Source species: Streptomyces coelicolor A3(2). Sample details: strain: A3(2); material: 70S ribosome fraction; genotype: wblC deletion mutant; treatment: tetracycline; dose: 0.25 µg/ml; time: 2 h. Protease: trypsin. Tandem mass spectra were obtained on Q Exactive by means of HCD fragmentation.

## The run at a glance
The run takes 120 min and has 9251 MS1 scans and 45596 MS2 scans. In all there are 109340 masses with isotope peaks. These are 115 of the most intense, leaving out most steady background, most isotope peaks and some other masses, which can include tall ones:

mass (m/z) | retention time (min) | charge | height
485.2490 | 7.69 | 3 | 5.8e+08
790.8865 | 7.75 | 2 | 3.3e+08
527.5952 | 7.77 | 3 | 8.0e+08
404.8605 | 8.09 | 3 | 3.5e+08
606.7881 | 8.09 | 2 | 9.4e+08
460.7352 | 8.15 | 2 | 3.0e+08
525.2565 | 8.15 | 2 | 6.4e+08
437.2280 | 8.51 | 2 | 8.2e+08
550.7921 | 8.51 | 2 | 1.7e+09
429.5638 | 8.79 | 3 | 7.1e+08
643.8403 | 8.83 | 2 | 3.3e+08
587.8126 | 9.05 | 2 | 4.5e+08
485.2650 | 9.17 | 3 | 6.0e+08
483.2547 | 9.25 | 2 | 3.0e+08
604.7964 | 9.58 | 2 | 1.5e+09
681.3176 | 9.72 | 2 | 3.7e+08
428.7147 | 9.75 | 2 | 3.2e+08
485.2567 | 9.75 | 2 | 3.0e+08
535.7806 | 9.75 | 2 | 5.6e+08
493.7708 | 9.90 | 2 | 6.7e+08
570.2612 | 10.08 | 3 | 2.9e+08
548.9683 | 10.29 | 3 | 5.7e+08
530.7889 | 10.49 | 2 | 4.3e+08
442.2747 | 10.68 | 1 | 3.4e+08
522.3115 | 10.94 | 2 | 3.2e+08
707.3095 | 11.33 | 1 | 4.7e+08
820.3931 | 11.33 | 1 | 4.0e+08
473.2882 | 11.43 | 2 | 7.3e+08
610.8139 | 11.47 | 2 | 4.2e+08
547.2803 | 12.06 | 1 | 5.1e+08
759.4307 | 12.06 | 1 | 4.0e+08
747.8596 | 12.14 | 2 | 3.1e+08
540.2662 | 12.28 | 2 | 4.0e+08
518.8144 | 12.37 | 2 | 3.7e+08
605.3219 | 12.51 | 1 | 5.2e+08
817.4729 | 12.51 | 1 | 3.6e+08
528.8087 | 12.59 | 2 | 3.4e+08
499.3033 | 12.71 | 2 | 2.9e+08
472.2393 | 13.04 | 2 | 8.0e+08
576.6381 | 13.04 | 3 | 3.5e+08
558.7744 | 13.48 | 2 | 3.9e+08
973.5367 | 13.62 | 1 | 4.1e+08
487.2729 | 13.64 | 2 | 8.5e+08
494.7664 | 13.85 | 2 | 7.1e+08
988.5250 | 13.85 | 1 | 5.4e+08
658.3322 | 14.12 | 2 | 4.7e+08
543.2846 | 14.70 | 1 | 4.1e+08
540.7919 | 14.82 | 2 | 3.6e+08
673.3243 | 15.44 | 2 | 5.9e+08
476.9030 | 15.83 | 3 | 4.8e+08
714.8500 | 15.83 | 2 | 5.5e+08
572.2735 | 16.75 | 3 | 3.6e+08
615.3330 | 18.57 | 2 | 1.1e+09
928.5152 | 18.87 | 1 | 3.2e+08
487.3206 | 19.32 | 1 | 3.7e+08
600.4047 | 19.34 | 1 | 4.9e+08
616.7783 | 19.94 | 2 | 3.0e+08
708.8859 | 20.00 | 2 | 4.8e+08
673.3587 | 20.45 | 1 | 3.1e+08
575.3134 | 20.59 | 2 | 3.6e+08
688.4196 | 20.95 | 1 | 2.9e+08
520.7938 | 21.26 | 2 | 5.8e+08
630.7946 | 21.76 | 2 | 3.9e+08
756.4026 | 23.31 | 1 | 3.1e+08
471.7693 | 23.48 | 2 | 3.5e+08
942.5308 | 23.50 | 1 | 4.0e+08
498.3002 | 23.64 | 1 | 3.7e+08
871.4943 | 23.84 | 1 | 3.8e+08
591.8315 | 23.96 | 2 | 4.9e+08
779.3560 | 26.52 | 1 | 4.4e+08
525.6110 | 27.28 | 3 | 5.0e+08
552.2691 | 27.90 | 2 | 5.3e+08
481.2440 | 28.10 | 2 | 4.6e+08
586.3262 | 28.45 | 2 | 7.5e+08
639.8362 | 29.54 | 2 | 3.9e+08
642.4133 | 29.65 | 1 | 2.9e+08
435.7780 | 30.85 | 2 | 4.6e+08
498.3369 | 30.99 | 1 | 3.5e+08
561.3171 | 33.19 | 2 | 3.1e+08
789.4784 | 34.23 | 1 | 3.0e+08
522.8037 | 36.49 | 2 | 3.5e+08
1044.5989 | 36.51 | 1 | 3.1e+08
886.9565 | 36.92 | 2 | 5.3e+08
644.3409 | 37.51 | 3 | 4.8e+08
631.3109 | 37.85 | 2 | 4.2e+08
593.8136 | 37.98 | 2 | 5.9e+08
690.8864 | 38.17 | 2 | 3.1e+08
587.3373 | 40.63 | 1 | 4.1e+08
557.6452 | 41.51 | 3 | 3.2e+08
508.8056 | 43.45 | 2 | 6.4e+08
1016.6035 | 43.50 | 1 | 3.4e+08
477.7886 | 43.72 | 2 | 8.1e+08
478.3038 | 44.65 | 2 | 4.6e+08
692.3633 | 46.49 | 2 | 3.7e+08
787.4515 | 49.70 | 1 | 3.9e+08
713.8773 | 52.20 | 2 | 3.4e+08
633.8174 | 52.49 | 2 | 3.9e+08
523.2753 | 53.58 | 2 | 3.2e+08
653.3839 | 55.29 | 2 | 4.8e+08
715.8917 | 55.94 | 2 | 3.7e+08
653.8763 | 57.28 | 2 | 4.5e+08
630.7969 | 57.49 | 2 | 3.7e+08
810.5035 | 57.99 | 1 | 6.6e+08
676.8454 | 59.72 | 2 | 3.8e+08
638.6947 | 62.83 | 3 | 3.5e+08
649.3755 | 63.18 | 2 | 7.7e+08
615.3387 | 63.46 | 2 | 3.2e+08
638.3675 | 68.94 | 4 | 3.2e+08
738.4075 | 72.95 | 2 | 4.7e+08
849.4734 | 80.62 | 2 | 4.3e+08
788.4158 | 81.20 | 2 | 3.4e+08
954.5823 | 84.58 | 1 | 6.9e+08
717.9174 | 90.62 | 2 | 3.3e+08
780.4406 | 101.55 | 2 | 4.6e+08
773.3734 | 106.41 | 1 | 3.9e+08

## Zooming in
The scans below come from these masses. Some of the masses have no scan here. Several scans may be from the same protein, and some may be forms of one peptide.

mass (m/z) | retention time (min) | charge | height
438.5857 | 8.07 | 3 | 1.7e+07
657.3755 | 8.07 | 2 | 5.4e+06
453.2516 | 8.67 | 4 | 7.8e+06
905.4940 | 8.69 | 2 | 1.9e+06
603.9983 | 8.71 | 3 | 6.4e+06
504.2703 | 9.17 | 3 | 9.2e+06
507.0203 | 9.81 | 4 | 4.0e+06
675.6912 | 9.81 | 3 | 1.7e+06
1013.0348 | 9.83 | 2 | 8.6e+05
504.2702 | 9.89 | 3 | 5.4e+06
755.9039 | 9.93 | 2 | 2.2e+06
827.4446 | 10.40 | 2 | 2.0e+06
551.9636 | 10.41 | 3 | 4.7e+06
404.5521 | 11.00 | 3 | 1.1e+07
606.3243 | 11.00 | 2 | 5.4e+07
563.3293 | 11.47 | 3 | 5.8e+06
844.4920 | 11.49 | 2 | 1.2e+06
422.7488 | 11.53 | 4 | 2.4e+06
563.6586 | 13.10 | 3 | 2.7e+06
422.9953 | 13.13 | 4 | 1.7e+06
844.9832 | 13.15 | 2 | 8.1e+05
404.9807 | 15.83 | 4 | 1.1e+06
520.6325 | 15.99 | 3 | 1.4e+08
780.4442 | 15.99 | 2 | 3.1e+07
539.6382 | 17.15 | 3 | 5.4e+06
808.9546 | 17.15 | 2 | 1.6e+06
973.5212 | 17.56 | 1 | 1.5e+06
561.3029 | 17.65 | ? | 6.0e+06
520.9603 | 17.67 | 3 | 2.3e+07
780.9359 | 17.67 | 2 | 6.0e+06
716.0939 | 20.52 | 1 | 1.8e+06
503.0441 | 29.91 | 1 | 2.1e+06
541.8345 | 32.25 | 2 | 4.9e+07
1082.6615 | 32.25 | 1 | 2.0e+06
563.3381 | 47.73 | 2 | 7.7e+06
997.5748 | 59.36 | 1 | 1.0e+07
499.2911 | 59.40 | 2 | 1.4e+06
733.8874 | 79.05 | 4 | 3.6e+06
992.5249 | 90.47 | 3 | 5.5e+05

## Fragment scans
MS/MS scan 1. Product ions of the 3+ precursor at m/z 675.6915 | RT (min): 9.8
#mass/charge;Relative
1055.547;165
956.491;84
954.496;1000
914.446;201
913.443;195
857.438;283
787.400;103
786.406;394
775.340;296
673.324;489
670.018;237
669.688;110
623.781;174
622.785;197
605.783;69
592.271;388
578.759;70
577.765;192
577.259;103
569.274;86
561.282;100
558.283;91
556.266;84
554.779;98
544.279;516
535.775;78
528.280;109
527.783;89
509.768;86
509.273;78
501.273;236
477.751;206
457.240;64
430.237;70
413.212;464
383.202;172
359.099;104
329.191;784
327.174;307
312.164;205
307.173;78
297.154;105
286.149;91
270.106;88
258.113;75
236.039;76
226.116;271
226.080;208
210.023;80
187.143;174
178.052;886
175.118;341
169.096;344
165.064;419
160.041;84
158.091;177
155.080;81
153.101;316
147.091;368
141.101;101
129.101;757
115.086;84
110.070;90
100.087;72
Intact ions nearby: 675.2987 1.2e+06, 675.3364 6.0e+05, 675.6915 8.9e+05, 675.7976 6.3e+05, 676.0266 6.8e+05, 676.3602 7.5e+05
Putative peptide: QDKVEKNKTPALEGSPQR
Reliability: high, 90%
From: Small ribosomal subunit protein uS12 (rpsL, P0A4A3)
Explained peaks:
| m/z | ion |
|---|---|
| 158.091 | y1-NH3 |
| 175.118 | y1 |
| 226.080 | b2-H2O |
| 286.149 | y2-NH3 |
| 383.202 | y3-NH3 |
| 477.751 | y9++ |
| 528.280 | y10++ |
| 544.279 | y5 |
| 669.688 | precursor-H2O+++ |
| 670.018 | precursor-NH3+++ |
| 673.324 | y6 |
| 786.406 | y7 |
| 857.438 | y8 |
| 954.496 | y9 |
| 1055.547 | y10 |

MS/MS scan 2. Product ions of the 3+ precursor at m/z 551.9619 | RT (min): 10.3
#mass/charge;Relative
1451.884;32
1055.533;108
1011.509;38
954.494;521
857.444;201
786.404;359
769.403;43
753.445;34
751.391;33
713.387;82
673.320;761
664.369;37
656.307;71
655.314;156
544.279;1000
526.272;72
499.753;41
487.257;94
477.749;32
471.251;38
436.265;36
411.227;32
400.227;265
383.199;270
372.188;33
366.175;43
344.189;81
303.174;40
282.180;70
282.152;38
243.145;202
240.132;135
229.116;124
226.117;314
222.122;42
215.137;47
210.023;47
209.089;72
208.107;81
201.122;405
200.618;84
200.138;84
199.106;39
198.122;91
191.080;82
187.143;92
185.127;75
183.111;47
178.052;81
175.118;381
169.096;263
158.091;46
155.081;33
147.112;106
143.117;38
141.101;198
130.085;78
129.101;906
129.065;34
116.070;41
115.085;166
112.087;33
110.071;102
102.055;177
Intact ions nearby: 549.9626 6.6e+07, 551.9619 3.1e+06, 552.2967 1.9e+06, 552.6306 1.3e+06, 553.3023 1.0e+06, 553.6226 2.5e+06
Against scan 1, the neutral mass is about 371.19 Da lighter. The peaks in common include scan 1's y1, y5, y6, y7, y8, y9, y9++ and y10.
Putative peptide: VEKNKTPALEGSPQR
Reliability: high, 90%
From: Small ribosomal subunit protein uS12 (rpsL, P0A4A3)
Explained peaks:
| m/z | ion |
|---|---|
| 102.055 | E immonium |
| 112.087 | R-NH3 immonium |
| 141.101 | internal PA-CO |
| 158.091 | y1-NH3 |
| 169.096 | internal PA |
| 175.118 | y1 |
| 185.127 | internal AL |
| 198.122 | internal PQ-CO |
| 199.106 | internal TP |
| 200.618 | y3++ |
| 201.122 | a2 |
| 226.117 | internal PQ |
| 229.116 | b2 |
| 243.145 | internal KN |
| 282.180 | internal PAL |
| 303.174 | y2 |
| 344.189 | internal NKT |
| 383.199 | y3-NH3 |
| 400.227 | y3 |
| 471.251 | b4 |
| 477.749 | y9++ |
| 487.257 | y4 |
| 526.272 | y5-H2O |
| 544.279 | y5 |
| 655.314 | y6-H2O |
| 673.320 | y6 |
| 713.387 | y13++ |
| 786.404 | y7 |
| 857.444 | y8 |
| 954.494 | y9 |
| 1055.533 | y10 |

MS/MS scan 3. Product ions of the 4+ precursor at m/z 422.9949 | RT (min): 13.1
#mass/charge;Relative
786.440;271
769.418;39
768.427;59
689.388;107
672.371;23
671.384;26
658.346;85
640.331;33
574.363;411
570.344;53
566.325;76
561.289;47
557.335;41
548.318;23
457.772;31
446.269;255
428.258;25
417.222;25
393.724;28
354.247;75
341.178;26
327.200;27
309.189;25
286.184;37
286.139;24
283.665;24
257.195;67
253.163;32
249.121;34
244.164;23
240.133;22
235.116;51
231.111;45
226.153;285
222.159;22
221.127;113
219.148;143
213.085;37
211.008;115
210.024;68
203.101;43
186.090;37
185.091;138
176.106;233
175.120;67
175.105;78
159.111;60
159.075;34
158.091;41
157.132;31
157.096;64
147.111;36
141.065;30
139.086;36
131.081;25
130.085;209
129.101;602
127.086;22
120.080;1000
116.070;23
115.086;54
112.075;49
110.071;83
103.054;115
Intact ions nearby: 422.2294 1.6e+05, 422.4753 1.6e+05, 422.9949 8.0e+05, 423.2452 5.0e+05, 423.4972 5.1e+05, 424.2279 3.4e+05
Putative peptide: VFTTTPKKPN(deam)SALRK
Reliability: very high, 98%
From: Small ribosomal subunit protein uS12 (rpsL, P0A4A3)
Explained peaks:
| m/z | ion |
|---|---|
| 120.080 | F immonium |
| 129.101 | y1-H2O |
| 130.085 | y1-NH3 |
| 131.081 | internal SA-CO |
| 141.065 | internal SA-H2O |
| 147.111 | y1 |
| 159.075 | internal SA |
| 175.105 | internal TT-CO |
| 185.091 | internal PN(deam)-CO |
| 203.101 | internal TT |
| 213.085 | internal PN(deam) |
| 219.148 | a2 |
| 221.127 | internal FT-CO |
| 226.153 | internal PK |
| 231.111 | internal FT-H2O |
| 249.121 | internal FT |
| 257.195 | internal KK |
| 286.184 | y2-NH3 |
| 309.189 | internal TPK-H2O |
| 327.200 | internal TPK |
| 341.178 | internal KPN(deam) |
| 354.247 | internal PKK |
| 393.724 | y7++ |
| 428.258 | internal SALR |
| 457.772 | y8++ |
| 557.335 | y5-NH3 |
| 566.325 | internal PKKPN(deam) |
| 570.344 | y10++ |
| 574.363 | y5 |
| 640.331 | internal PN(deam)SALR |
| 671.384 | y12++ |
| 689.388 | y6 |
| 768.427 | y7-H2O |
| 769.418 | y7-NH3 |
| 786.440 | y7 |

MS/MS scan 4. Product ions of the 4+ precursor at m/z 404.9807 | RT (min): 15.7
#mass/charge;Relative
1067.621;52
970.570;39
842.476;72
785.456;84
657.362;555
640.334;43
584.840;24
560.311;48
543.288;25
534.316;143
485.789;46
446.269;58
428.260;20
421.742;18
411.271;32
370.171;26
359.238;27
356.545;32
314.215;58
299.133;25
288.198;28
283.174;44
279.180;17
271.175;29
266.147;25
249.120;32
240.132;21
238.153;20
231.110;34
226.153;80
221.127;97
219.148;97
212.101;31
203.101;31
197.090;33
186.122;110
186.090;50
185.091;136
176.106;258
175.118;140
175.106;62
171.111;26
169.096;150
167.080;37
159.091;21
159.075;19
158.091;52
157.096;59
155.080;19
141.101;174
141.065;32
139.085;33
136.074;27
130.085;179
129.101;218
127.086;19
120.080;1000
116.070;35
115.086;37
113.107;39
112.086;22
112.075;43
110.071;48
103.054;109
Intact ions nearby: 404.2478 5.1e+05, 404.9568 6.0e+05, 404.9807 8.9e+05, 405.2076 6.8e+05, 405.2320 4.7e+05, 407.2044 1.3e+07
Putative peptide: VFTTTPKK(cam)PNSALR
Reliability: moderate, 80%
Also possible: VFTTTPK(cam)KPNSALR - very low, 10%
From: Small ribosomal subunit protein uS12 (rpsL, P0A4A3)
Explained peaks under the best match:
| m/z | ion |
|---|---|
| 112.086 | R-NH3 immonium |
| 120.080 | F immonium |
| 141.065 | internal SA-H2O |
| 158.091 | y1-NH3 |
| 159.075 | internal SA |
| 175.106 | internal TT-CO |
| 175.118 | y1 |
| 185.091 | internal TT-H2O |
| 203.101 | internal TT |
| 212.101 | internal PN |
| 219.148 | a2 |
| 221.127 | internal FT-CO |
| 226.153 | internal PK |
| 231.110 | internal FT-H2O |
| 249.120 | internal FT |
| 271.175 | y2-NH3 |
| 283.174 | internal K(cam)P |
| 288.198 | y2 |
| 299.133 | internal PNS |
| 314.215 | internal KK(cam) |
| 356.545 | y9+++ |
| 359.238 | y3 |
| 370.171 | internal PNSA |
| 411.271 | internal PKK(cam) |
| 421.742 | y7++ |
| 428.260 | y4-H2O |
| 446.269 | y4 |
| 485.789 | y8++ |
| 534.316 | y9++ |
| 543.288 | y5-NH3 |
| 560.311 | y5 |
| 584.840 | y10++ |
| 640.334 | y6-NH3 |
| 657.362 | y6 |
| 842.476 | y7 |
| 970.570 | y8 |
| 1067.621 | y9 |

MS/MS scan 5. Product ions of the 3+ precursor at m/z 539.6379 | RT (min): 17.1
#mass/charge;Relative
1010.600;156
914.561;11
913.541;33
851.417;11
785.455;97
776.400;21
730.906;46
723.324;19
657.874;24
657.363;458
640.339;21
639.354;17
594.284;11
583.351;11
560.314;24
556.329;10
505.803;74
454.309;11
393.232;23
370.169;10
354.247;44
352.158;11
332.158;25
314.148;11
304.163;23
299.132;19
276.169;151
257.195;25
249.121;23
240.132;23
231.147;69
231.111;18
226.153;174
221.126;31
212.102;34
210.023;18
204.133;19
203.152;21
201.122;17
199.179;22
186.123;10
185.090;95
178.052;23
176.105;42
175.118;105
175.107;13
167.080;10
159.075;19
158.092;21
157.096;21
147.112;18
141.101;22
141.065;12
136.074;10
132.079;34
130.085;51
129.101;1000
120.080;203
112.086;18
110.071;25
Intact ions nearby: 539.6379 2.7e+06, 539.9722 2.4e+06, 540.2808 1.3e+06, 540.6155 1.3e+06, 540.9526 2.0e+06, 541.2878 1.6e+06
Putative peptide: (cam)-VFTTTPKKPNSALR
Reliability: high, 90%
From: Small ribosomal subunit protein uS12 (rpsL, P0A4A3)
Explained peaks:
| m/z | ion |
|---|---|
| 112.086 | R-NH3 immonium |
| 120.080 | F immonium |
| 129.101 | a1 |
| 141.065 | internal SA-H2O |
| 157.096 | b1 |
| 158.092 | y1-NH3 |
| 159.075 | internal SA |
| 175.118 | y1 |
| 212.102 | internal PN |
| 221.126 | internal FT-CO |
| 226.153 | internal PK |
| 231.111 | internal FT-H2O |
| 249.121 | internal FT |
| 257.195 | internal KK |
| 276.169 | a2 |
| 299.132 | internal PNS |
| 304.163 | b2 |
| 354.247 | internal PKK |
| 370.169 | internal PNSA |
| 393.232 | y7++ |
| 505.803 | y9++ |
| 556.329 | y10++ |
| 560.314 | y5 |
| 639.354 | y6-H2O |
| 640.339 | y6-NH3 |
| 657.363 | y6 |
| 730.906 | y13++ |
| 785.455 | y7 |
| 913.541 | y8 |
| 1010.600 | y9 |

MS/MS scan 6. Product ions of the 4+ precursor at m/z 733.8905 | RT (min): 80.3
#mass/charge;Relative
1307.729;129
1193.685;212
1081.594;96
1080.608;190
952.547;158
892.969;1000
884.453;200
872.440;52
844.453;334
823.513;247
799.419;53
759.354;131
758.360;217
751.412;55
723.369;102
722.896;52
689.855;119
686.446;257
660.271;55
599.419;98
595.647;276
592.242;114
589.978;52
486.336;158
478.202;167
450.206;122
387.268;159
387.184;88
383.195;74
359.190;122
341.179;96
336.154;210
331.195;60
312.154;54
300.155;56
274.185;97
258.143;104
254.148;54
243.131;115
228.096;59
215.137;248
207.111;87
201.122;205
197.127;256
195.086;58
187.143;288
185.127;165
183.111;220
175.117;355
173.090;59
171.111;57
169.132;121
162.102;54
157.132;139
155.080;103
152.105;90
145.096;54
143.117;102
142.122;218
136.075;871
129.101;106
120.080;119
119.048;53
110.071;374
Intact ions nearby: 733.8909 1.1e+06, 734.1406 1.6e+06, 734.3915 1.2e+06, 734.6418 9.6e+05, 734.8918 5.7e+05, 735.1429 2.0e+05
Putative peptide: LTSGIEVTAYIPGEGHNLQEHSIVLVR
Reliability: very high, 99%
From: Small ribosomal subunit protein uS12 (rpsL, P0A4A3)
Explained peaks:
| m/z | ion |
|---|---|
| 110.071 | H immonium |
| 136.075 | Y immonium |
| 143.117 | internal GI-CO |
| 145.096 | internal TA-CO |
| 155.080 | internal PG |
| 171.111 | internal GI |
| 173.090 | internal TA |
| 175.117 | y1 |
| 183.111 | internal VT-H2O |
| 187.143 | a2 |
| 195.086 | internal GH |
| 197.127 | b2-H2O |
| 201.122 | internal VT |
| 215.137 | b2 |
| 243.131 | internal IE |
| 258.143 | internal SGI |
| 274.185 | y2 |
| 300.155 | internal GIE |
| 331.195 | a4 |
| 336.154 | internal TAY |
| 341.179 | b4-H2O |
| 359.190 | b4 |
| 387.184 | internal SGIE |
| 387.268 | y3 |
| 478.202 | internal PGEGH |
| 486.336 | y4 |
| 592.242 | internal PGEGHN |
| 595.647 | y16+++ |
| 599.419 | y5 |
| 686.446 | y6 |
| 722.896 | y12++ |
| 751.412 | y13++ |
| 823.513 | y7 |
| 884.453 | y16-NH3++ |
| 892.969 | y16++ |
| 952.547 | y8 |
| 1080.608 | y9 |
| 1193.685 | y10 |
| 1307.729 | y11 |

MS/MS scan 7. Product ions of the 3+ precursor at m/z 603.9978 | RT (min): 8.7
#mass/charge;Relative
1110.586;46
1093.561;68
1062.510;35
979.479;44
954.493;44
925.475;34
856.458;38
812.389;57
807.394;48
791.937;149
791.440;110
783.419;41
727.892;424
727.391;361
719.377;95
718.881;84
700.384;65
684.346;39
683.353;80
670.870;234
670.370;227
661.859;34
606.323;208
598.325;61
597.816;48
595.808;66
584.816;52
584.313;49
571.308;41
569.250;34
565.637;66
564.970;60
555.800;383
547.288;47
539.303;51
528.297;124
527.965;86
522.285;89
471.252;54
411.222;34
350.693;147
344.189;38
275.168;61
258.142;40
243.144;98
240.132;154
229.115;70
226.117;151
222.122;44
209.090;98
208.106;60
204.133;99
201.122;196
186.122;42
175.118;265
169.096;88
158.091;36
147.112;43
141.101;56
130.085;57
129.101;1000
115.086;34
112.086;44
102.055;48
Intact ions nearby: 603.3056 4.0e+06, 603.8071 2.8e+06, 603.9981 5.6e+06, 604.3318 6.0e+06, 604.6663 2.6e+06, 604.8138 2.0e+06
Compared with scan 2, this peptide measures about 156.11 Da heavier. The peaks in common include that scan's b2, b4 and y1. Shifted by that mass, divided by the ion's charge: scan 2's y5 to 700.384 (y6 here), y9 to 1110.586 (y10 here), y9++ to 555.800 (y10++ here), y13++ to 791.440 (y14++ here).
Putative peptide: VEKNKTPALEGSPQRR
Reliability: very high, 99%
From: Small ribosomal subunit protein uS12 (rpsL, P0A4A3)
Explained peaks:
| m/z | ion |
|---|---|
| 102.055 | E immonium |
| 112.086 | R-NH3 immonium |
| 141.101 | internal PA-CO |
| 158.091 | y1-NH3 |
| 169.096 | internal PA |
| 175.118 | y1 |
| 201.122 | a2 |
| 226.117 | internal PQ |
| 229.115 | b2 |
| 240.132 | internal EK-H2O |
| 243.144 | internal KN |
| 258.142 | internal EK |
| 344.189 | internal NKT |
| 350.693 | y6++ |
| 411.222 | internal PALE |
| 471.252 | b4 |
| 527.965 | y14+++ |
| 528.297 | y14+++ isotope |
| 539.303 | y4-NH3 |
| 547.288 | b10-NH3++ |
| 555.800 | y10++ |
| 584.313 | b11++ |
| 584.816 | b11++ isotope |
| 598.325 | precursor-NH3+++ |
| 606.323 | y11++ |
| 661.859 | y12-NH3++ |
| 670.370 | y12++ |
| 670.870 | y12++ isotope |
| 683.353 | y6-NH3 |
| 700.384 | y6 |
| 718.881 | y13-NH3++ |
| 719.377 | y13-NH3++ isotope |
| 727.391 | y13++ |
| 727.892 | y13++ isotope |
| 791.440 | y14++ |
| 791.937 | y14++ isotope |
| 812.389 | y7-NH3 |
| 925.475 | y8-NH3 |
| 1093.561 | y10-NH3 |
| 1110.586 | y10 |

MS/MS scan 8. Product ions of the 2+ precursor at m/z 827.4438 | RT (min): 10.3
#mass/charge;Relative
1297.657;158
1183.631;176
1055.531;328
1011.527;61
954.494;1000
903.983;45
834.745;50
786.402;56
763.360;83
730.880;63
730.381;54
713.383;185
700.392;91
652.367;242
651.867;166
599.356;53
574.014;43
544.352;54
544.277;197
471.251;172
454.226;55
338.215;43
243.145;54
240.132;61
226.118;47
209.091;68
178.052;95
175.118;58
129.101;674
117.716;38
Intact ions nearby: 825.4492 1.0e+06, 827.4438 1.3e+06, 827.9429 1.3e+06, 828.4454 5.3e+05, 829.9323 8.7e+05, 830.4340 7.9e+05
Same neutral mass as scan 2, at another charge and at about the same time. Shared peaks include scan 2's b4, y1, y5, y7, y9, y10 and y13++.
Putative peptide: VEKNKTPALEGSPQR
Reliability: very high, 99%
From: Small ribosomal subunit protein uS12 (rpsL, P0A4A3)
Explained peaks:
| m/z | ion |
|---|---|
| 175.118 | y1 |
| 226.118 | internal PQ |
| 243.145 | internal KN |
| 454.226 | b4-NH3 |
| 471.251 | b4 |
| 544.277 | y5 |
| 700.392 | b6 |
| 713.383 | y13++ |
| 786.402 | y7 |
| 954.494 | y9 |
| 1055.531 | y10 |
| 1183.631 | y11 |
| 1297.657 | y12 |

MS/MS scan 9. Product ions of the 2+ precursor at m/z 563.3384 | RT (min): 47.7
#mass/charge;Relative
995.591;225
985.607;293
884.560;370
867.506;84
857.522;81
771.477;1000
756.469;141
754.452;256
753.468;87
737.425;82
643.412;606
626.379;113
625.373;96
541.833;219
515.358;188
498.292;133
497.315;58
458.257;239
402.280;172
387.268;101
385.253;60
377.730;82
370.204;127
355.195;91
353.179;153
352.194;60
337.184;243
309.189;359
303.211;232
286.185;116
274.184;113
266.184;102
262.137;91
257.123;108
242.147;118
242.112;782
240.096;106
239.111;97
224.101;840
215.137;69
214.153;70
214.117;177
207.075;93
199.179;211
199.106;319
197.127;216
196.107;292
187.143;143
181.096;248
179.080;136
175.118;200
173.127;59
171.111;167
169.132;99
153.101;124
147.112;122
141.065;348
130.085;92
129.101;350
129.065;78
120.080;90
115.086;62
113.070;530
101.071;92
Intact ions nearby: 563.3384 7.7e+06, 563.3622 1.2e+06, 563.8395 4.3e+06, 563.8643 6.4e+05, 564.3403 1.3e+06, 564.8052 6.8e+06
Putative peptide: (carb)-PTIQQLVRK
Reliability: high, 85%
Also possible: something unlisted - very low, 15%
From: Small ribosomal subunit protein uS12 (rpsL, P0A4A3)
Explained peaks:
| m/z | ion |
|---|---|
| 101.071 | Q immonium |
| 113.070 | a1 |
| 129.101 | y1-H2O |
| 130.085 | y1-NH3 |
| 141.065 | b1 |
| 147.112 | y1 |
| 187.143 | internal TI-CO |
| 197.127 | internal TI-H2O |
| 214.117 | a2 |
| 214.153 | internal IQ-CO |
| 215.137 | internal TI |
| 224.101 | b2-H2O |
| 242.112 | b2 |
| 242.147 | internal IQ |
| 257.123 | internal QQ |
| 286.185 | y2-NH3 |
| 303.211 | y2 |
| 337.184 | b3-H2O |
| 355.195 | b3 |
| 370.204 | internal IQQ |
| 377.730 | y6-NH3++ |
| 385.253 | y3-NH3 |
| 402.280 | y3 |
| 497.315 | internal QLVR |
| 515.358 | y4 |
| 754.452 | y6-NH3 |
| 771.477 | y6 |
| 884.560 | y7 |
| 985.607 | y8 |

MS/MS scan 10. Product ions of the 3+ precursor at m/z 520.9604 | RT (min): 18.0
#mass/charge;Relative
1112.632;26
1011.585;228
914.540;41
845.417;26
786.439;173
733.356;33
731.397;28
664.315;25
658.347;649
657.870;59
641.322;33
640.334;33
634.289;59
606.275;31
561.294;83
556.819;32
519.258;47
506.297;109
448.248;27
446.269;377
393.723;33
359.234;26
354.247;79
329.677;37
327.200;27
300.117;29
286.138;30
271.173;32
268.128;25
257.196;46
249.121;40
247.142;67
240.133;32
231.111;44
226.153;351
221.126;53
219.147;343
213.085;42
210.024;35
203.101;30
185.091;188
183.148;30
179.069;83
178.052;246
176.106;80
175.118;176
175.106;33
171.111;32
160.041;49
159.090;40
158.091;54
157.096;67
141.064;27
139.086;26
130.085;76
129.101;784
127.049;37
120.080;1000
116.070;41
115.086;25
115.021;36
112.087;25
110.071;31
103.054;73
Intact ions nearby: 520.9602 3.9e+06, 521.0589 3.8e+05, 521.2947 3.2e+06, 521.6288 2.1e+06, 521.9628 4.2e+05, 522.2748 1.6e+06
Compared with scan 3, this peptide measures about 128.09 Da lighter. Shifted by that mass, divided by the ion's charge: scan 3's y5 to 446.269 (y4 here), y6 to 561.294 (y5 here), y7 to 658.347 (y6 here), y7++ to 329.677 (y6++ here), y8++ to 393.723 (y7++ here).
Putative peptide: VFTTTPKKPN(deam)SALR
Reliability: very high, 99%
From: Small ribosomal subunit protein uS12 (rpsL, P0A4A3)
Explained peaks:
| m/z | ion |
|---|---|
| 112.087 | R-NH3 immonium |
| 120.080 | F immonium |
| 158.091 | y1-NH3 |
| 175.106 | internal TT-CO |
| 175.118 | y1 |
| 185.091 | internal PN(deam)-CO |
| 203.101 | internal TT |
| 213.085 | internal PN(deam) |
| 219.147 | a2 |
| 221.126 | internal FT-CO |
| 226.153 | internal PK |
| 231.111 | internal FT-H2O |
| 247.142 | b2 |
| 249.121 | internal FT |
| 257.196 | internal KK |
| 271.173 | y2-NH3 |
| 300.117 | internal PN(deam)S |
| 327.200 | internal TPK |
| 329.677 | y6++ |
| 354.247 | internal PKK |
| 359.234 | y3 |
| 393.723 | y7++ |
| 446.269 | y4 |
| 506.297 | y9++ |
| 556.819 | y10++ |
| 561.294 | y5 |
| 640.334 | y6-H2O |
| 641.322 | y6-NH3 |
| 657.870 | y12++ |
| 658.347 | y6 |
| 731.397 | y13++ |
| 786.439 | y7 |
| 914.540 | y8 |
| 1011.585 | y9 |
| 1112.632 | y10 |

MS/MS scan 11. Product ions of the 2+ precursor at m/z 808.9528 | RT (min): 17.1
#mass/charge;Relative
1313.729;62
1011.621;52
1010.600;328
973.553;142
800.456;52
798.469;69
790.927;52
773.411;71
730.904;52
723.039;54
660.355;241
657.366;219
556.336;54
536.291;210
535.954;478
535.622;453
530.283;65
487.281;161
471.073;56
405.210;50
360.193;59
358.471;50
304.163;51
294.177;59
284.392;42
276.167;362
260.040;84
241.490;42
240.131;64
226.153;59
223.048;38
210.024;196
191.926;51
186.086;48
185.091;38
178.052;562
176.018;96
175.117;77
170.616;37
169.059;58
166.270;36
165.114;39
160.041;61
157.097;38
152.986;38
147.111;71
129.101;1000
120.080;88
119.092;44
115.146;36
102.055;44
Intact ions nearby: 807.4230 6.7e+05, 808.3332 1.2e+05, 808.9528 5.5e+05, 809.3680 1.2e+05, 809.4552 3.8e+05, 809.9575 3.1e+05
Same neutral mass as scan 5, in a different charge state and at about the same time. The peaks in common include that scan's b1, b2, y1, y6, y9, y10++ and y13++.
Putative peptide: (cam)-VFTTTPKKPNSALR
Reliability: high, 90%
From: Small ribosomal subunit protein uS12 (rpsL, P0A4A3)
Explained peaks:
| m/z | ion |
|---|---|
| 120.080 | F immonium |
| 129.101 | a1 |
| 157.097 | b1 |
| 175.117 | y1 |
| 276.167 | a2 |
| 304.163 | b2 |
| 405.210 | b3 |
| 556.336 | y10++ |
| 657.366 | y6 |
| 730.904 | y13++ |
| 800.456 | precursor-NH3++ |
| 1010.600 | y9 |
| 1313.729 | y12 |

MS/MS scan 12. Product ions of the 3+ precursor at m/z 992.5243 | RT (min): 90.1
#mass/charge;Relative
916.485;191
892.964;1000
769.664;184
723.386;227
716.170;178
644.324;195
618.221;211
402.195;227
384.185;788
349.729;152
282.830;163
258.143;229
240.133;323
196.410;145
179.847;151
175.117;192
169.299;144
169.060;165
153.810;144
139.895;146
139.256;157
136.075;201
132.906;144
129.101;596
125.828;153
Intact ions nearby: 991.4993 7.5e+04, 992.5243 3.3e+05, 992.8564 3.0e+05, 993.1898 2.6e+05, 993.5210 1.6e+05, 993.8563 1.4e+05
Putative peptide: (carb)-LTSGIEVTAYIPGEGHNLQEHSIVLVR
Reliability: low, 40%
Also possible: something unlisted - low, 60%
From: Small ribosomal subunit protein uS12 (rpsL, P0A4A3), if the peptide is right
Explained peaks:
| m/z | ion |
|---|---|
| 129.101 | a1 |
| 136.075 | Y immonium |
| 175.117 | y1 |
| 240.133 | b2-H2O |
| 258.143 | b2 |
| 384.185 | b4-H2O |
| 402.195 | b4 |
| 644.324 | b6 |
| 892.964 | y16++ |

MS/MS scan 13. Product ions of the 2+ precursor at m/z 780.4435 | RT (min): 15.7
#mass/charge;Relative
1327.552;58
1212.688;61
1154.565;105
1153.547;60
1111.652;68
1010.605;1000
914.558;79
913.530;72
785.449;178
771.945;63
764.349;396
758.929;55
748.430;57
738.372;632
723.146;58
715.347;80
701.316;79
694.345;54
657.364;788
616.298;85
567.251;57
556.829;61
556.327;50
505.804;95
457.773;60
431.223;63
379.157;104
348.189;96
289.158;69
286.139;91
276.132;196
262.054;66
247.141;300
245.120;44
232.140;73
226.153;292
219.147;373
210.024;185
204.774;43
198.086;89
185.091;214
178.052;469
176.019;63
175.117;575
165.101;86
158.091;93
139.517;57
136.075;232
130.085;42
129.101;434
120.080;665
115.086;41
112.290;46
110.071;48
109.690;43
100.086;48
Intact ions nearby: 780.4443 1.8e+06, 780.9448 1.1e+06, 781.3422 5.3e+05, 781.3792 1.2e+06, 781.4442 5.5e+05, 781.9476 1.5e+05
Compared with scan 11, this peptide measures about 57.02 Da lighter. Recurring here: scan 11's y1, y6, y9 and y10++. Moved by the same mass: that scan's b2 to 247.141, b3 to 348.189.
Putative peptide: VFTTTPKKPNSALR
Reliability: very high, 99%
From: Small ribosomal subunit protein uS12 (rpsL, P0A4A3)
Explained peaks:
| m/z | ion |
|---|---|
| 120.080 | F immonium |
| 158.091 | y1-NH3 |
| 175.117 | y1 |
| 219.147 | a2 |
| 226.153 | internal PK |
| 247.141 | b2 |
| 348.189 | b3 |
| 431.223 | b4-H2O |
| 505.804 | y9++ |
| 556.327 | y10++ |
| 556.829 | y10++ isotope |
| 657.364 | y6 |
| 785.449 | y7 |
| 1010.605 | y9 |
| 1111.652 | y10 |
| 1212.688 | y11 |

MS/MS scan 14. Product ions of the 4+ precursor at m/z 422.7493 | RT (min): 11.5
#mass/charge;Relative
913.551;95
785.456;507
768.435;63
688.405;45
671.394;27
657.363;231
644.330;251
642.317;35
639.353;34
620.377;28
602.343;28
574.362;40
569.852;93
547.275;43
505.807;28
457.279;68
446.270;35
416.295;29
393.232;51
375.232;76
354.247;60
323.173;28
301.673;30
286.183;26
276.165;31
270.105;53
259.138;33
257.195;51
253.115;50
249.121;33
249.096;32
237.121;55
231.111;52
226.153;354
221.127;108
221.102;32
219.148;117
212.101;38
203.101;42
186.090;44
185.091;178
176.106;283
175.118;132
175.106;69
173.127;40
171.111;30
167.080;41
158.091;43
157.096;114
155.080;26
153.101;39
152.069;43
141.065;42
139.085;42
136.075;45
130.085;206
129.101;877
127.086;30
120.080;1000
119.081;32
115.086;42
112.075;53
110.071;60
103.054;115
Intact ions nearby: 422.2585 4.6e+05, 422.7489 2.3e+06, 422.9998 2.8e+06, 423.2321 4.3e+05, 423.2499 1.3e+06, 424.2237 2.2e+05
Compared with scan 3, the neutral mass is about 0.98 Da lighter. Recurring here: that scan's y5. Moved by the same mass, divided by the ion's charge: that scan's y6 to 688.405, y7 to 785.456, y7++ to 393.232, y8++ to 457.279, y10++ to 569.852.
Putative peptide: VFTTTPKKPNSALRK
Reliability: very high, 99%
From: Small ribosomal subunit protein uS12 (rpsL, P0A4A3)
Explained peaks:
| m/z | ion |
|---|---|
| 120.080 | F immonium |
| 129.101 | y1-H2O |
| 130.085 | y1-NH3 |
| 219.148 | a2 |
| 286.183 | y2-NH3 |
| 354.247 | internal PKK |
| 393.232 | y7++ |
| 416.295 | y3 |
| 457.279 | y8++ |
| 569.852 | y10++ |
| 574.362 | y5 |
| 620.377 | y11++ |
| 639.353 | internal PNSALR |
| 688.405 | y6 |
| 768.435 | y7-NH3 |
| 785.456 | y7 |
| 913.551 | y8 |

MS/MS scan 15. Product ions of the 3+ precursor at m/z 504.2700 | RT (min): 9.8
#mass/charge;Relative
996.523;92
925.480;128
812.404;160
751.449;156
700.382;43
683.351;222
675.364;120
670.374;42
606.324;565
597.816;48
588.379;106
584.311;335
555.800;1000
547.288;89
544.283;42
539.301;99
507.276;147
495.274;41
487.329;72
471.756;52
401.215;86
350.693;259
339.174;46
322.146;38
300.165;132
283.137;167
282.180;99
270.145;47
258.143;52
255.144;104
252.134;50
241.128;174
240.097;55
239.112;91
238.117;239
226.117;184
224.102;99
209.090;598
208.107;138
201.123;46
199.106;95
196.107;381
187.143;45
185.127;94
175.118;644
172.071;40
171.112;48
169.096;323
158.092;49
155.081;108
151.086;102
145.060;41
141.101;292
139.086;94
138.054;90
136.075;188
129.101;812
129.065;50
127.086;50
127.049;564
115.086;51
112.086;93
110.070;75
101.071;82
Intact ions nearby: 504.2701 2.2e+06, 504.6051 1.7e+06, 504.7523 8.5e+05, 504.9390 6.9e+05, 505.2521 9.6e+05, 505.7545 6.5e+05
Relative to scan 7, the neutral mass is about 299.18 Da lighter. The peaks in common include that scan's y1, y6, y6++, y10++, y11++ and y12++. Moved by the same mass: that scan's b4 to 172.071 (b1 here).
Putative peptide: (cam)-NKTPALEGSPQRR
Reliability: high, 85%
Also possible: something unlisted - very low, 15%
From: Small ribosomal subunit protein uS12 (rpsL, P0A4A3)
Explained peaks:
| m/z | ion |
|---|---|
| 101.071 | Q immonium |
| 112.086 | R-NH3 immonium |
| 158.092 | y1-NH3 |
| 172.071 | b1 |
| 175.118 | y1 |
| 241.128 | b4-NH3++ |
| 252.134 | internal TPA-H2O |
| 270.145 | internal TPA |
| 282.180 | internal PAL |
| 283.137 | b2-NH3 |
| 300.165 | b2 |
| 350.693 | y6++ |
| 401.215 | b3 |
| 471.756 | y8++ |
| 507.276 | y9++ |
| 539.301 | y4-NH3 |
| 547.288 | y10-NH3++ |
| 555.800 | y10++ |
| 597.816 | y11-NH3++ |
| 606.324 | y11++ |
| 670.374 | y12++ |
| 683.351 | y6-NH3 |
| 700.382 | y6 |
| 812.404 | y7-NH3 |
| 925.480 | y8-NH3 |
| 996.523 | y9-NH3 |

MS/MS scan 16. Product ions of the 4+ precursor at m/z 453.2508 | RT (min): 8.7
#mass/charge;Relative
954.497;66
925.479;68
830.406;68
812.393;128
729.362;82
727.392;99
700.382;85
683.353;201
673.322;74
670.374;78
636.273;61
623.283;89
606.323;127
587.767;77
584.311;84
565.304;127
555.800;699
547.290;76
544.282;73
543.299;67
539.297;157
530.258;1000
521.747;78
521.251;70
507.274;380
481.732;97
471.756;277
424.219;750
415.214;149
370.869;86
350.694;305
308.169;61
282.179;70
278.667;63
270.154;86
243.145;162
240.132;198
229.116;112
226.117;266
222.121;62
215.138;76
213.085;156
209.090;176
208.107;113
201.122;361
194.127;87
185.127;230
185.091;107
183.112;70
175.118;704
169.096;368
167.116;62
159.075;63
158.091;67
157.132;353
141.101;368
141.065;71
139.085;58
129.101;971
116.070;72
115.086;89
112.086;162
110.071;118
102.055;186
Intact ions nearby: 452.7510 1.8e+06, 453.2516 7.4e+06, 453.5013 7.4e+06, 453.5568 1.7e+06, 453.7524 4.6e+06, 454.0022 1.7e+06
The same neutral mass as scan 7, in a different charge state and at about the same time. Recurring here: scan 7's b11++, y1, y6, y6++, y10++, y11++, y12++ and y13++.
Putative peptide: VEKNKTPALEGSPQRR
Reliability: very high, 99%
From: Small ribosomal subunit protein uS12 (rpsL, P0A4A3)
Explained peaks:
| m/z | ion |
|---|---|
| 102.055 | E immonium |
| 112.086 | R-NH3 immonium |
| 158.091 | y1-NH3 |
| 175.118 | y1 |
| 201.122 | a2 |
| 229.116 | b2 |
| 270.154 | y4-NH3++ |
| 278.667 | y4++ |
| 282.179 | internal PAL |
| 350.694 | y6++ |
| 370.869 | b10+++ |
| 415.214 | y7++ |
| 471.756 | y8++ |
| 507.274 | y9++ |
| 539.297 | y4-NH3 |
| 547.290 | b10-NH3++ |
| 555.800 | y10++ |
| 584.311 | b11++ |
| 606.323 | y11++ |
| 670.374 | y12++ |
| 683.353 | y6-NH3 |
| 700.382 | y6 |
| 727.392 | y13++ |
| 812.393 | y7-NH3 |
| 925.479 | y8-NH3 |

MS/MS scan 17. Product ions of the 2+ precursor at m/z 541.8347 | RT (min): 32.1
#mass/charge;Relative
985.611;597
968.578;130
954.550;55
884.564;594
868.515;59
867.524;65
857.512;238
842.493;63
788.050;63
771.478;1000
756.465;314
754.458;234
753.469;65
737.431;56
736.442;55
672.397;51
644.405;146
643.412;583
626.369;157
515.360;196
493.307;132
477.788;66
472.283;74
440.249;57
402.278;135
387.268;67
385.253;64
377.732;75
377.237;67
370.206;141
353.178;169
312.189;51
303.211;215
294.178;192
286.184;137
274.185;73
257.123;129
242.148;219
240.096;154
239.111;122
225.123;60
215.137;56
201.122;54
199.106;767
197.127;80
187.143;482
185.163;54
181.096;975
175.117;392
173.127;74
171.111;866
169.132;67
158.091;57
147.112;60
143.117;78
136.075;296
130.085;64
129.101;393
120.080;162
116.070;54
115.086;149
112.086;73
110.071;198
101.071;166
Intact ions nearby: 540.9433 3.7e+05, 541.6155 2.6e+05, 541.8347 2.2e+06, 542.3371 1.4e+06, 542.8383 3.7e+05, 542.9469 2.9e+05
Compared with scan 9, this peptide measures about 43.01 Da lighter. The peaks in common include scan 9's y1, y2, y3, y4, y6, y7 and y8. Moved by the same mass: scan 9's b2 to 199.106, b3 to 312.189.
Putative peptide: PTIQQLVRK
Reliability: very high, 99%
From: Small ribosomal subunit protein uS12 (rpsL, P0A4A3)
Explained peaks:
| m/z | ion |
|---|---|
| 101.071 | Q immonium |
| 112.086 | R-NH3 immonium |
| 129.101 | y1-H2O |
| 130.085 | y1-NH3 |
| 147.112 | y1 |
| 171.111 | a2 |
| 181.096 | b2-H2O |
| 187.143 | internal TI-CO |
| 197.127 | internal TI-H2O |
| 199.106 | b2 |
| 215.137 | internal TI |
| 242.148 | internal IQ |
| 257.123 | internal QQ |
| 286.184 | y2-NH3 |
| 294.178 | b3-H2O |
| 303.211 | y2 |
| 312.189 | b3 |
| 370.206 | internal IQQ |
| 377.732 | y6-NH3++ |
| 385.253 | y3-NH3 |
| 402.278 | y3 |
| 440.249 | b4 |
| 493.307 | y8++ |
| 515.360 | y4 |
| 643.412 | y5 |
| 754.458 | y6-NH3 |
| 771.478 | y6 |
| 867.524 | y7-NH3 |
| 884.564 | y7 |
| 968.578 | y8-NH3 |
| 985.611 | y8 |

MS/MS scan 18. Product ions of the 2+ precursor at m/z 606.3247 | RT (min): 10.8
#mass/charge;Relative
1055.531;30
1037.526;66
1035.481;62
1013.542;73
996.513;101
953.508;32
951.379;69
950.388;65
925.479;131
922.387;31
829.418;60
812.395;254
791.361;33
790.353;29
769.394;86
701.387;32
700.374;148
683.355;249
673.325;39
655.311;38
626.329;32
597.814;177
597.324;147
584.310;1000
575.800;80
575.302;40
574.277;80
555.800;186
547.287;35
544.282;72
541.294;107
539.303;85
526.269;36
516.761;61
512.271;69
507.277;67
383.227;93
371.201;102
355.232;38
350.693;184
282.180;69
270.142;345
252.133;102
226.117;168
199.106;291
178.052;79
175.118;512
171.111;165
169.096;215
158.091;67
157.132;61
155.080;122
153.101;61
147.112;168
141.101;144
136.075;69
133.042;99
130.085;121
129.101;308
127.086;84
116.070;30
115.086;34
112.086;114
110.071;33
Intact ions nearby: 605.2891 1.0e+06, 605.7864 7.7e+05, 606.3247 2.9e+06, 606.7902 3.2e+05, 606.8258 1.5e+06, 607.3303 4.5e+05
Relative to scan 15, the neutral mass is about 299.15 Da lighter. Shared peaks include that scan's y1, y6, y6++, y9++ and y10++.
Putative peptide: TPALEGSPQRR
Reliability: very high, 99%
From: Small ribosomal subunit protein uS12 (rpsL, P0A4A3)
Explained peaks:
| m/z | ion |
|---|---|
| 112.086 | R-NH3 immonium |
| 141.101 | internal PA-CO |
| 158.091 | y1-NH3 |
| 169.096 | internal PA |
| 171.111 | a2 |
| 175.118 | y1 |
| 199.106 | b2 |
| 226.117 | internal PQ |
| 252.133 | b3-H2O |
| 270.142 | b3 |
| 282.180 | internal PAL |
| 350.693 | y6++ |
| 355.232 | a4 |
| 383.227 | b4 |
| 507.277 | y9++ |
| 512.271 | b5 |
| 539.303 | y4-NH3 |
| 547.287 | y10-NH3++ |
| 555.800 | y10++ |
| 597.324 | precursor-H2O++ |
| 597.814 | precursor-NH3++ |
| 626.329 | y5-NH3 |
| 683.355 | y6-NH3 |
| 700.374 | y6 |
| 812.395 | y7-NH3 |
| 829.418 | y7 |
| 925.479 | y8-NH3 |
| 996.513 | y9-NH3 |
| 1013.542 | y9 |
| 1037.526 | b10 |

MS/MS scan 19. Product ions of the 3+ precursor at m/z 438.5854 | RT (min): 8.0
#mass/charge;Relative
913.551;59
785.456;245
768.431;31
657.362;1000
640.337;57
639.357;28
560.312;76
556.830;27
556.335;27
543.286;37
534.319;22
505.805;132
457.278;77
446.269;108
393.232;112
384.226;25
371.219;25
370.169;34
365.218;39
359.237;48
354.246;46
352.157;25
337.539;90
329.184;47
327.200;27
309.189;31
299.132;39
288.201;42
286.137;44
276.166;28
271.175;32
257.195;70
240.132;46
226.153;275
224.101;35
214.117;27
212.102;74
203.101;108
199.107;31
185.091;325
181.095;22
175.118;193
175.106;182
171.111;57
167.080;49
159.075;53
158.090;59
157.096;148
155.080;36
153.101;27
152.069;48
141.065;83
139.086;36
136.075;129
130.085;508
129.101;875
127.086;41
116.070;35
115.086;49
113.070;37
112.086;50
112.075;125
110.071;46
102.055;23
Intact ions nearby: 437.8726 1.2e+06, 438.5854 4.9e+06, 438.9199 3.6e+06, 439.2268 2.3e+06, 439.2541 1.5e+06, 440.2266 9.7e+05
Relative to scan 13, this peptide measures about 246.14 Da lighter. Shared peaks include scan 13's y1, y6, y7 and y9++.
Putative peptide: TTTPKKPNSALR
Reliability: very high, 99%
From: Small ribosomal subunit protein uS12 (rpsL, P0A4A3)
Explained peaks:
| m/z | ion |
|---|---|
| 112.086 | R-NH3 immonium |
| 141.065 | internal SA-H2O |
| 158.090 | y1-NH3 |
| 159.075 | internal SA |
| 171.111 | internal TP-CO |
| 175.106 | a2 |
| 175.118 | y1 |
| 181.095 | internal TP-H2O |
| 185.091 | b2-H2O |
| 199.107 | internal TP |
| 203.101 | b2 |
| 212.102 | internal PN |
| 226.153 | internal PK |
| 257.195 | internal KK |
| 271.175 | y2-NH3 |
| 286.137 | b3-H2O |
| 288.201 | y2 |
| 299.132 | internal PNS |
| 309.189 | internal TPK-H2O |
| 327.200 | internal TPK |
| 329.184 | y6++ |
| 337.539 | y9+++ |
| 354.246 | internal PKK |
| 359.237 | y3 |
| 370.169 | internal PNSA |
| 371.219 | y10+++ |
| 384.226 | y7-H2O++ |
| 393.232 | y7++ |
| 446.269 | y4 |
| 457.278 | y8++ |
| 505.805 | y9++ |
| 543.286 | y5-NH3 |
| 560.312 | y5 |
| 639.357 | y6-H2O |
| 640.337 | y6-NH3 |
| 657.362 | y6 |
| 768.431 | y7-NH3 |
| 785.456 | y7 |
| 913.551 | y8 |

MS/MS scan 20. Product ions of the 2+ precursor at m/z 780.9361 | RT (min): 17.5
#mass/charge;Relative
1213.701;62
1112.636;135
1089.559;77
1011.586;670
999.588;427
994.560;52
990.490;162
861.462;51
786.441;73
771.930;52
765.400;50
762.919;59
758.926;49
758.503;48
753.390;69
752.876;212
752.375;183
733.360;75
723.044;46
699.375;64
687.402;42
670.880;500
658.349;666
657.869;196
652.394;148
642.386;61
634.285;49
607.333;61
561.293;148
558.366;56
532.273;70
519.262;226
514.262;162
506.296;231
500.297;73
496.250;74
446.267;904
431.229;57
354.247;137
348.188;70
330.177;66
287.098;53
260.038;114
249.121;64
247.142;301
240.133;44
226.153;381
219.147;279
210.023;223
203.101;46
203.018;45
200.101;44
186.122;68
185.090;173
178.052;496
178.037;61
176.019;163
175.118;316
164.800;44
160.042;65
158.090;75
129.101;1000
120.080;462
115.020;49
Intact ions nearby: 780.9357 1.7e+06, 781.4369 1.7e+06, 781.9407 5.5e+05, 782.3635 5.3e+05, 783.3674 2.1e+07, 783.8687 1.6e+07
Same neutral mass as scan 10, at another charge and at about the same time. The peaks in common include that scan's y4, y5, y6, y7, y9, y9++, y10 and y12++.
Putative peptide: VFTTTPKKPN(deam)SALR
Reliability: very high, 99%
From: Small ribosomal subunit protein uS12 (rpsL, P0A4A3)
Explained peaks:
| m/z | ion |
|---|---|
| 120.080 | F immonium |
| 158.090 | y1-NH3 |
| 175.118 | y1 |
| 185.090 | internal TT-H2O |
| 203.101 | internal TT |
| 219.147 | a2 |
| 226.153 | internal PK |
| 247.142 | b2 |
| 249.121 | internal FT |
| 330.177 | b3-H2O |
| 348.188 | b3 |
| 354.247 | internal PKK |
| 431.229 | b4-H2O |
| 446.267 | y4 |
| 506.296 | y9++ |
| 532.273 | b5-H2O |
| 561.293 | y5 |
| 657.869 | y12++ |
| 658.349 | y6 |
| 771.930 | precursor-H2O++ |
| 786.441 | y7 |
| 994.560 | y9-NH3 |
| 1011.586 | y9 |
| 1112.636 | y10 |

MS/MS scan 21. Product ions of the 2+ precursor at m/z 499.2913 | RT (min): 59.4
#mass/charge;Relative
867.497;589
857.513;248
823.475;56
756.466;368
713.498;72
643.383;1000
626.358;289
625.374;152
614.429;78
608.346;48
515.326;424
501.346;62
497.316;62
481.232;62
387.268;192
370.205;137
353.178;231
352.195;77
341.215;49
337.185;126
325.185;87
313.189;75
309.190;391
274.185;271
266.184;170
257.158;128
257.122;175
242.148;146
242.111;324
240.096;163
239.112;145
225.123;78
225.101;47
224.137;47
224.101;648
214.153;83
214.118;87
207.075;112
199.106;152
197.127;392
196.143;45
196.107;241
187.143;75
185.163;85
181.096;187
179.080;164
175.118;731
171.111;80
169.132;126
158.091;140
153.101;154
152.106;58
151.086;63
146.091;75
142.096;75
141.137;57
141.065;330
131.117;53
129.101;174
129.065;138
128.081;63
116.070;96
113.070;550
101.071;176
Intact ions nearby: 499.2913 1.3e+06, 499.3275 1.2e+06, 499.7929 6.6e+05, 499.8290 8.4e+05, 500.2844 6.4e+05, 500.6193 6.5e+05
Relative to scan 9, the neutral mass is about 128.09 Da lighter. Recurring here: scan 9's b1 and b2. Moved by the same mass: scan 9's y2 to 175.118 (y1 here), y3 to 274.185 (y2 here), y4 to 387.268 (y3 here), y6 to 643.383 (y5 here), y7 to 756.466 (y6 here).
Putative peptide: (carb)-PTIQQLVR
Reliability: high, 90%
From: Small ribosomal subunit protein uS12 (rpsL, P0A4A3)
Explained peaks:
| m/z | ion |
|---|---|
| 101.071 | Q immonium |
| 113.070 | a1 |
| 141.065 | b1 |
| 158.091 | y1-NH3 |
| 175.118 | y1 |
| 214.118 | a2 |
| 214.153 | internal IQ-CO |
| 224.101 | b2-H2O |
| 242.111 | b2 |
| 242.148 | internal IQ |
| 257.122 | internal QQ |
| 257.158 | y2-NH3 |
| 274.185 | y2 |
| 337.185 | b3-H2O |
| 341.215 | internal QLV |
| 370.205 | internal IQQ |
| 387.268 | y3 |
| 497.316 | y4-H2O |
| 515.326 | y4 |
| 626.358 | y5-NH3 |
| 643.383 | y5 |
| 756.466 | y6 |
| 857.513 | y7 |

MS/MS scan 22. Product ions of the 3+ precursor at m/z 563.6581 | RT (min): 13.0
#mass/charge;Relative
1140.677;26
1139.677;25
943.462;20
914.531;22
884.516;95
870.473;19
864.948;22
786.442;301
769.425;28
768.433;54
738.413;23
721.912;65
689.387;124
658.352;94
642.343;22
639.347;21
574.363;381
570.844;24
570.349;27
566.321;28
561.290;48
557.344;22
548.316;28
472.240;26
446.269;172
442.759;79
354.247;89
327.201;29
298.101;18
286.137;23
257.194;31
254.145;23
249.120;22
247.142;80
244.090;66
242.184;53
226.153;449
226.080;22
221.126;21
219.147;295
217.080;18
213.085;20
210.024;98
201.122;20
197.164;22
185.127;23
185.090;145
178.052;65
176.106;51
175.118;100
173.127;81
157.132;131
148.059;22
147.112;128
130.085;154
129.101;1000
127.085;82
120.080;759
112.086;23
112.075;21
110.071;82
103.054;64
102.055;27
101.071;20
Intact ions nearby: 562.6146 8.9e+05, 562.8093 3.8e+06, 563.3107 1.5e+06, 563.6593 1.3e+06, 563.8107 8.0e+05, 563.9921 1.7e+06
The same neutral mass as scan 3, at another charge and at about the same time. The peaks in common include scan 3's y1, y5, y6, y7 and y10++.
Putative peptide: VFTTTPKKPN(deam)SALRK
Reliability: very high, 98%
From: Small ribosomal subunit protein uS12 (rpsL, P0A4A3)
Explained peaks:
| m/z | ion |
|---|---|
| 112.086 | R-NH3 immonium |
| 120.080 | F immonium |
| 129.101 | y1-H2O |
| 130.085 | y1-NH3 |
| 147.112 | y1 |
| 219.147 | a2 |
| 247.142 | b2 |
| 327.201 | internal TPK |
| 354.247 | internal PKK |
| 566.321 | internal PKKPN(deam) |
| 570.349 | y10++ |
| 574.363 | y5 |
| 689.387 | y6 |
| 721.912 | y13++ |
| 768.433 | y7-H2O |
| 786.442 | y7 |
| 914.531 | y8 |
| 1139.677 | y10 |
| 1140.677 | y10 isotope |

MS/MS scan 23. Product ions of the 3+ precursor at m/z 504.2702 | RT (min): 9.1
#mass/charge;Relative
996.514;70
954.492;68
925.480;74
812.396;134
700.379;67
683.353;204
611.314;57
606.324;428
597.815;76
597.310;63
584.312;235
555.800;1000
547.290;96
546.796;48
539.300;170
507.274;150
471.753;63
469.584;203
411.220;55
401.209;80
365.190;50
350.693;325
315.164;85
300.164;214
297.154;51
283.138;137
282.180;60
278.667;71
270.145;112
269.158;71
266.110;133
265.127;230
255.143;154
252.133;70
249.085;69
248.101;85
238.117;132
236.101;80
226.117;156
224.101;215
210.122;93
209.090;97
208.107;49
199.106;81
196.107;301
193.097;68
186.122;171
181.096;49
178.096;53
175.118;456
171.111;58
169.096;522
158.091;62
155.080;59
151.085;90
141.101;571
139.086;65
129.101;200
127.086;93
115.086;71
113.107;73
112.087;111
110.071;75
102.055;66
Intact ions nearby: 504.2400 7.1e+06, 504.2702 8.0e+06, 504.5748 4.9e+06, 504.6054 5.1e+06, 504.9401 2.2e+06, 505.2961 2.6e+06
Putative peptide: (cam)-NKTPALEGSPQRR
Reliability: low, 50%
Also possible: NK(cam)TPALEGSPQRR - very low, 25%; something unlisted - very low, 25%
From: Small ribosomal subunit protein uS12 (rpsL, P0A4A3), if the peptide is right
Explained peaks under the best match:
| m/z | ion |
|---|---|
| 102.055 | E immonium |
| 112.087 | R-NH3 immonium |
| 141.101 | internal PA-CO |
| 158.091 | y1-NH3 |
| 169.096 | internal PA |
| 171.111 | internal TP-CO |
| 175.118 | y1 |
| 181.096 | internal TP-H2O |
| 199.106 | internal TP |
| 226.117 | internal PQ |
| 252.133 | internal TPA-H2O |
| 270.145 | internal TPA |
| 278.667 | y4++ |
| 282.180 | internal PAL |
| 283.138 | b2-NH3 |
| 300.164 | b2 |
| 350.693 | y6++ |
| 401.209 | b3 |
| 411.220 | internal PALE |
| 471.753 | y8++ |
| 507.274 | y9++ |
| 539.300 | y4-NH3 |
| 546.796 | y10-H2O++ |
| 547.290 | y10-NH3++ |
| 555.800 | y10++ |
| 597.815 | y11-NH3++ |
| 606.324 | y11++ |
| 683.353 | y6-NH3 |
| 700.379 | y6 |
| 812.396 | y7-NH3 |
| 925.480 | y8-NH3 |
| 996.514 | y9-NH3 |

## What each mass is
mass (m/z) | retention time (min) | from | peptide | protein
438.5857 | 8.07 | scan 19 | TTTPKKPNSALR | rpsL
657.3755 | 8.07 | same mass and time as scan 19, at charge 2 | TTTPKKPNSALR | rpsL
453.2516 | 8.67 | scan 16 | VEKNKTPALEGSPQRR | rpsL
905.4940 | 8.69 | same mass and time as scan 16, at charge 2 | VEKNKTPALEGSPQRR | rpsL
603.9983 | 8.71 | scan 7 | VEKNKTPALEGSPQRR | rpsL
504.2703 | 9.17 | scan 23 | (cam)-NKTPALEGSPQRR (only a guess) | rpsL, if the peptide is right
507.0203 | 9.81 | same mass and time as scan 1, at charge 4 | QDKVEKNKTPALEGSPQR | rpsL
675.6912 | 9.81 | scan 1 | QDKVEKNKTPALEGSPQR | rpsL
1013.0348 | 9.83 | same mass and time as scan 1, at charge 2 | QDKVEKNKTPALEGSPQR | rpsL
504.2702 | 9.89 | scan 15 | (cam)-NKTPALEGSPQRR | rpsL
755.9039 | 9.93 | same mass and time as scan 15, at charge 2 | (cam)-NKTPALEGSPQRR | rpsL
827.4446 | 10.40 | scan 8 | VEKNKTPALEGSPQR | rpsL
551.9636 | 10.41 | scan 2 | VEKNKTPALEGSPQR | rpsL
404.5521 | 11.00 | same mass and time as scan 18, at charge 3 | TPALEGSPQRR | rpsL
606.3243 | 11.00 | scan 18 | TPALEGSPQRR | rpsL
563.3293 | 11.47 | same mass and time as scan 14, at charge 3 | VFTTTPKKPNSALRK | rpsL
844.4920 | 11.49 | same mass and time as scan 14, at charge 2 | VFTTTPKKPNSALRK | rpsL
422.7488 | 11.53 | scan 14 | VFTTTPKKPNSALRK | rpsL
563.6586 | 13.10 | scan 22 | VFTTTPKKPN(deam)SALRK | rpsL
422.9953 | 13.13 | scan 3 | VFTTTPKKPN(deam)SALRK | rpsL
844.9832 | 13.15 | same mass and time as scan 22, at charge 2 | VFTTTPKKPN(deam)SALRK | rpsL
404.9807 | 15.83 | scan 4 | VFTTTPKK(cam)PNSALR (site uncertain) | rpsL
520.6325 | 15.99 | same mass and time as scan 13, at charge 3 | VFTTTPKKPNSALR | rpsL
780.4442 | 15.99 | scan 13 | VFTTTPKKPNSALR | rpsL
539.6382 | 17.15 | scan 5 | (cam)-VFTTTPKKPNSALR | rpsL
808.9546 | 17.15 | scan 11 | (cam)-VFTTTPKKPNSALR | rpsL
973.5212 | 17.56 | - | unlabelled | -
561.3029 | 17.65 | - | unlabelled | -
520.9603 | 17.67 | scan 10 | VFTTTPKKPN(deam)SALR | rpsL
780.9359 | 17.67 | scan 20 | VFTTTPKKPN(deam)SALR | rpsL
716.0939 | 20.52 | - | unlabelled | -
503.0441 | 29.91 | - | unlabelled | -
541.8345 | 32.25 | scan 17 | PTIQQLVRK | rpsL
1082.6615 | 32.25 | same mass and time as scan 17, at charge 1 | PTIQQLVRK | rpsL
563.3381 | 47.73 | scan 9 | (carb)-PTIQQLVRK | rpsL
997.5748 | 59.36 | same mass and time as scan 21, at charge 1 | (carb)-PTIQQLVR | rpsL
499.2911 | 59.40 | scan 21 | (carb)-PTIQQLVR | rpsL
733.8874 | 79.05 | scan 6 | LTSGIEVTAYIPGEGHNLQEHSIVLVR | rpsL
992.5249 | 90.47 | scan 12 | (carb)-LTSGIEVTAYIPGEGHNLQEHSIVLVR (only a guess) | rpsL, if the peptide is right

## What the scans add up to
- Scans 1, 2, 3, 4, 5, 6, 7, 8, 9, 10, 11, 13, 14, 15, 16, 17, 18, 19, 20, 21 and 22: 11 peptides of Small ribosomal subunit protein uS12 (rpsL, P0A4A3). These scans cover residues 2-10, 13-31, 37-51 and 57-83 of its 123 residues. Scans 12 and 23 may belong here too.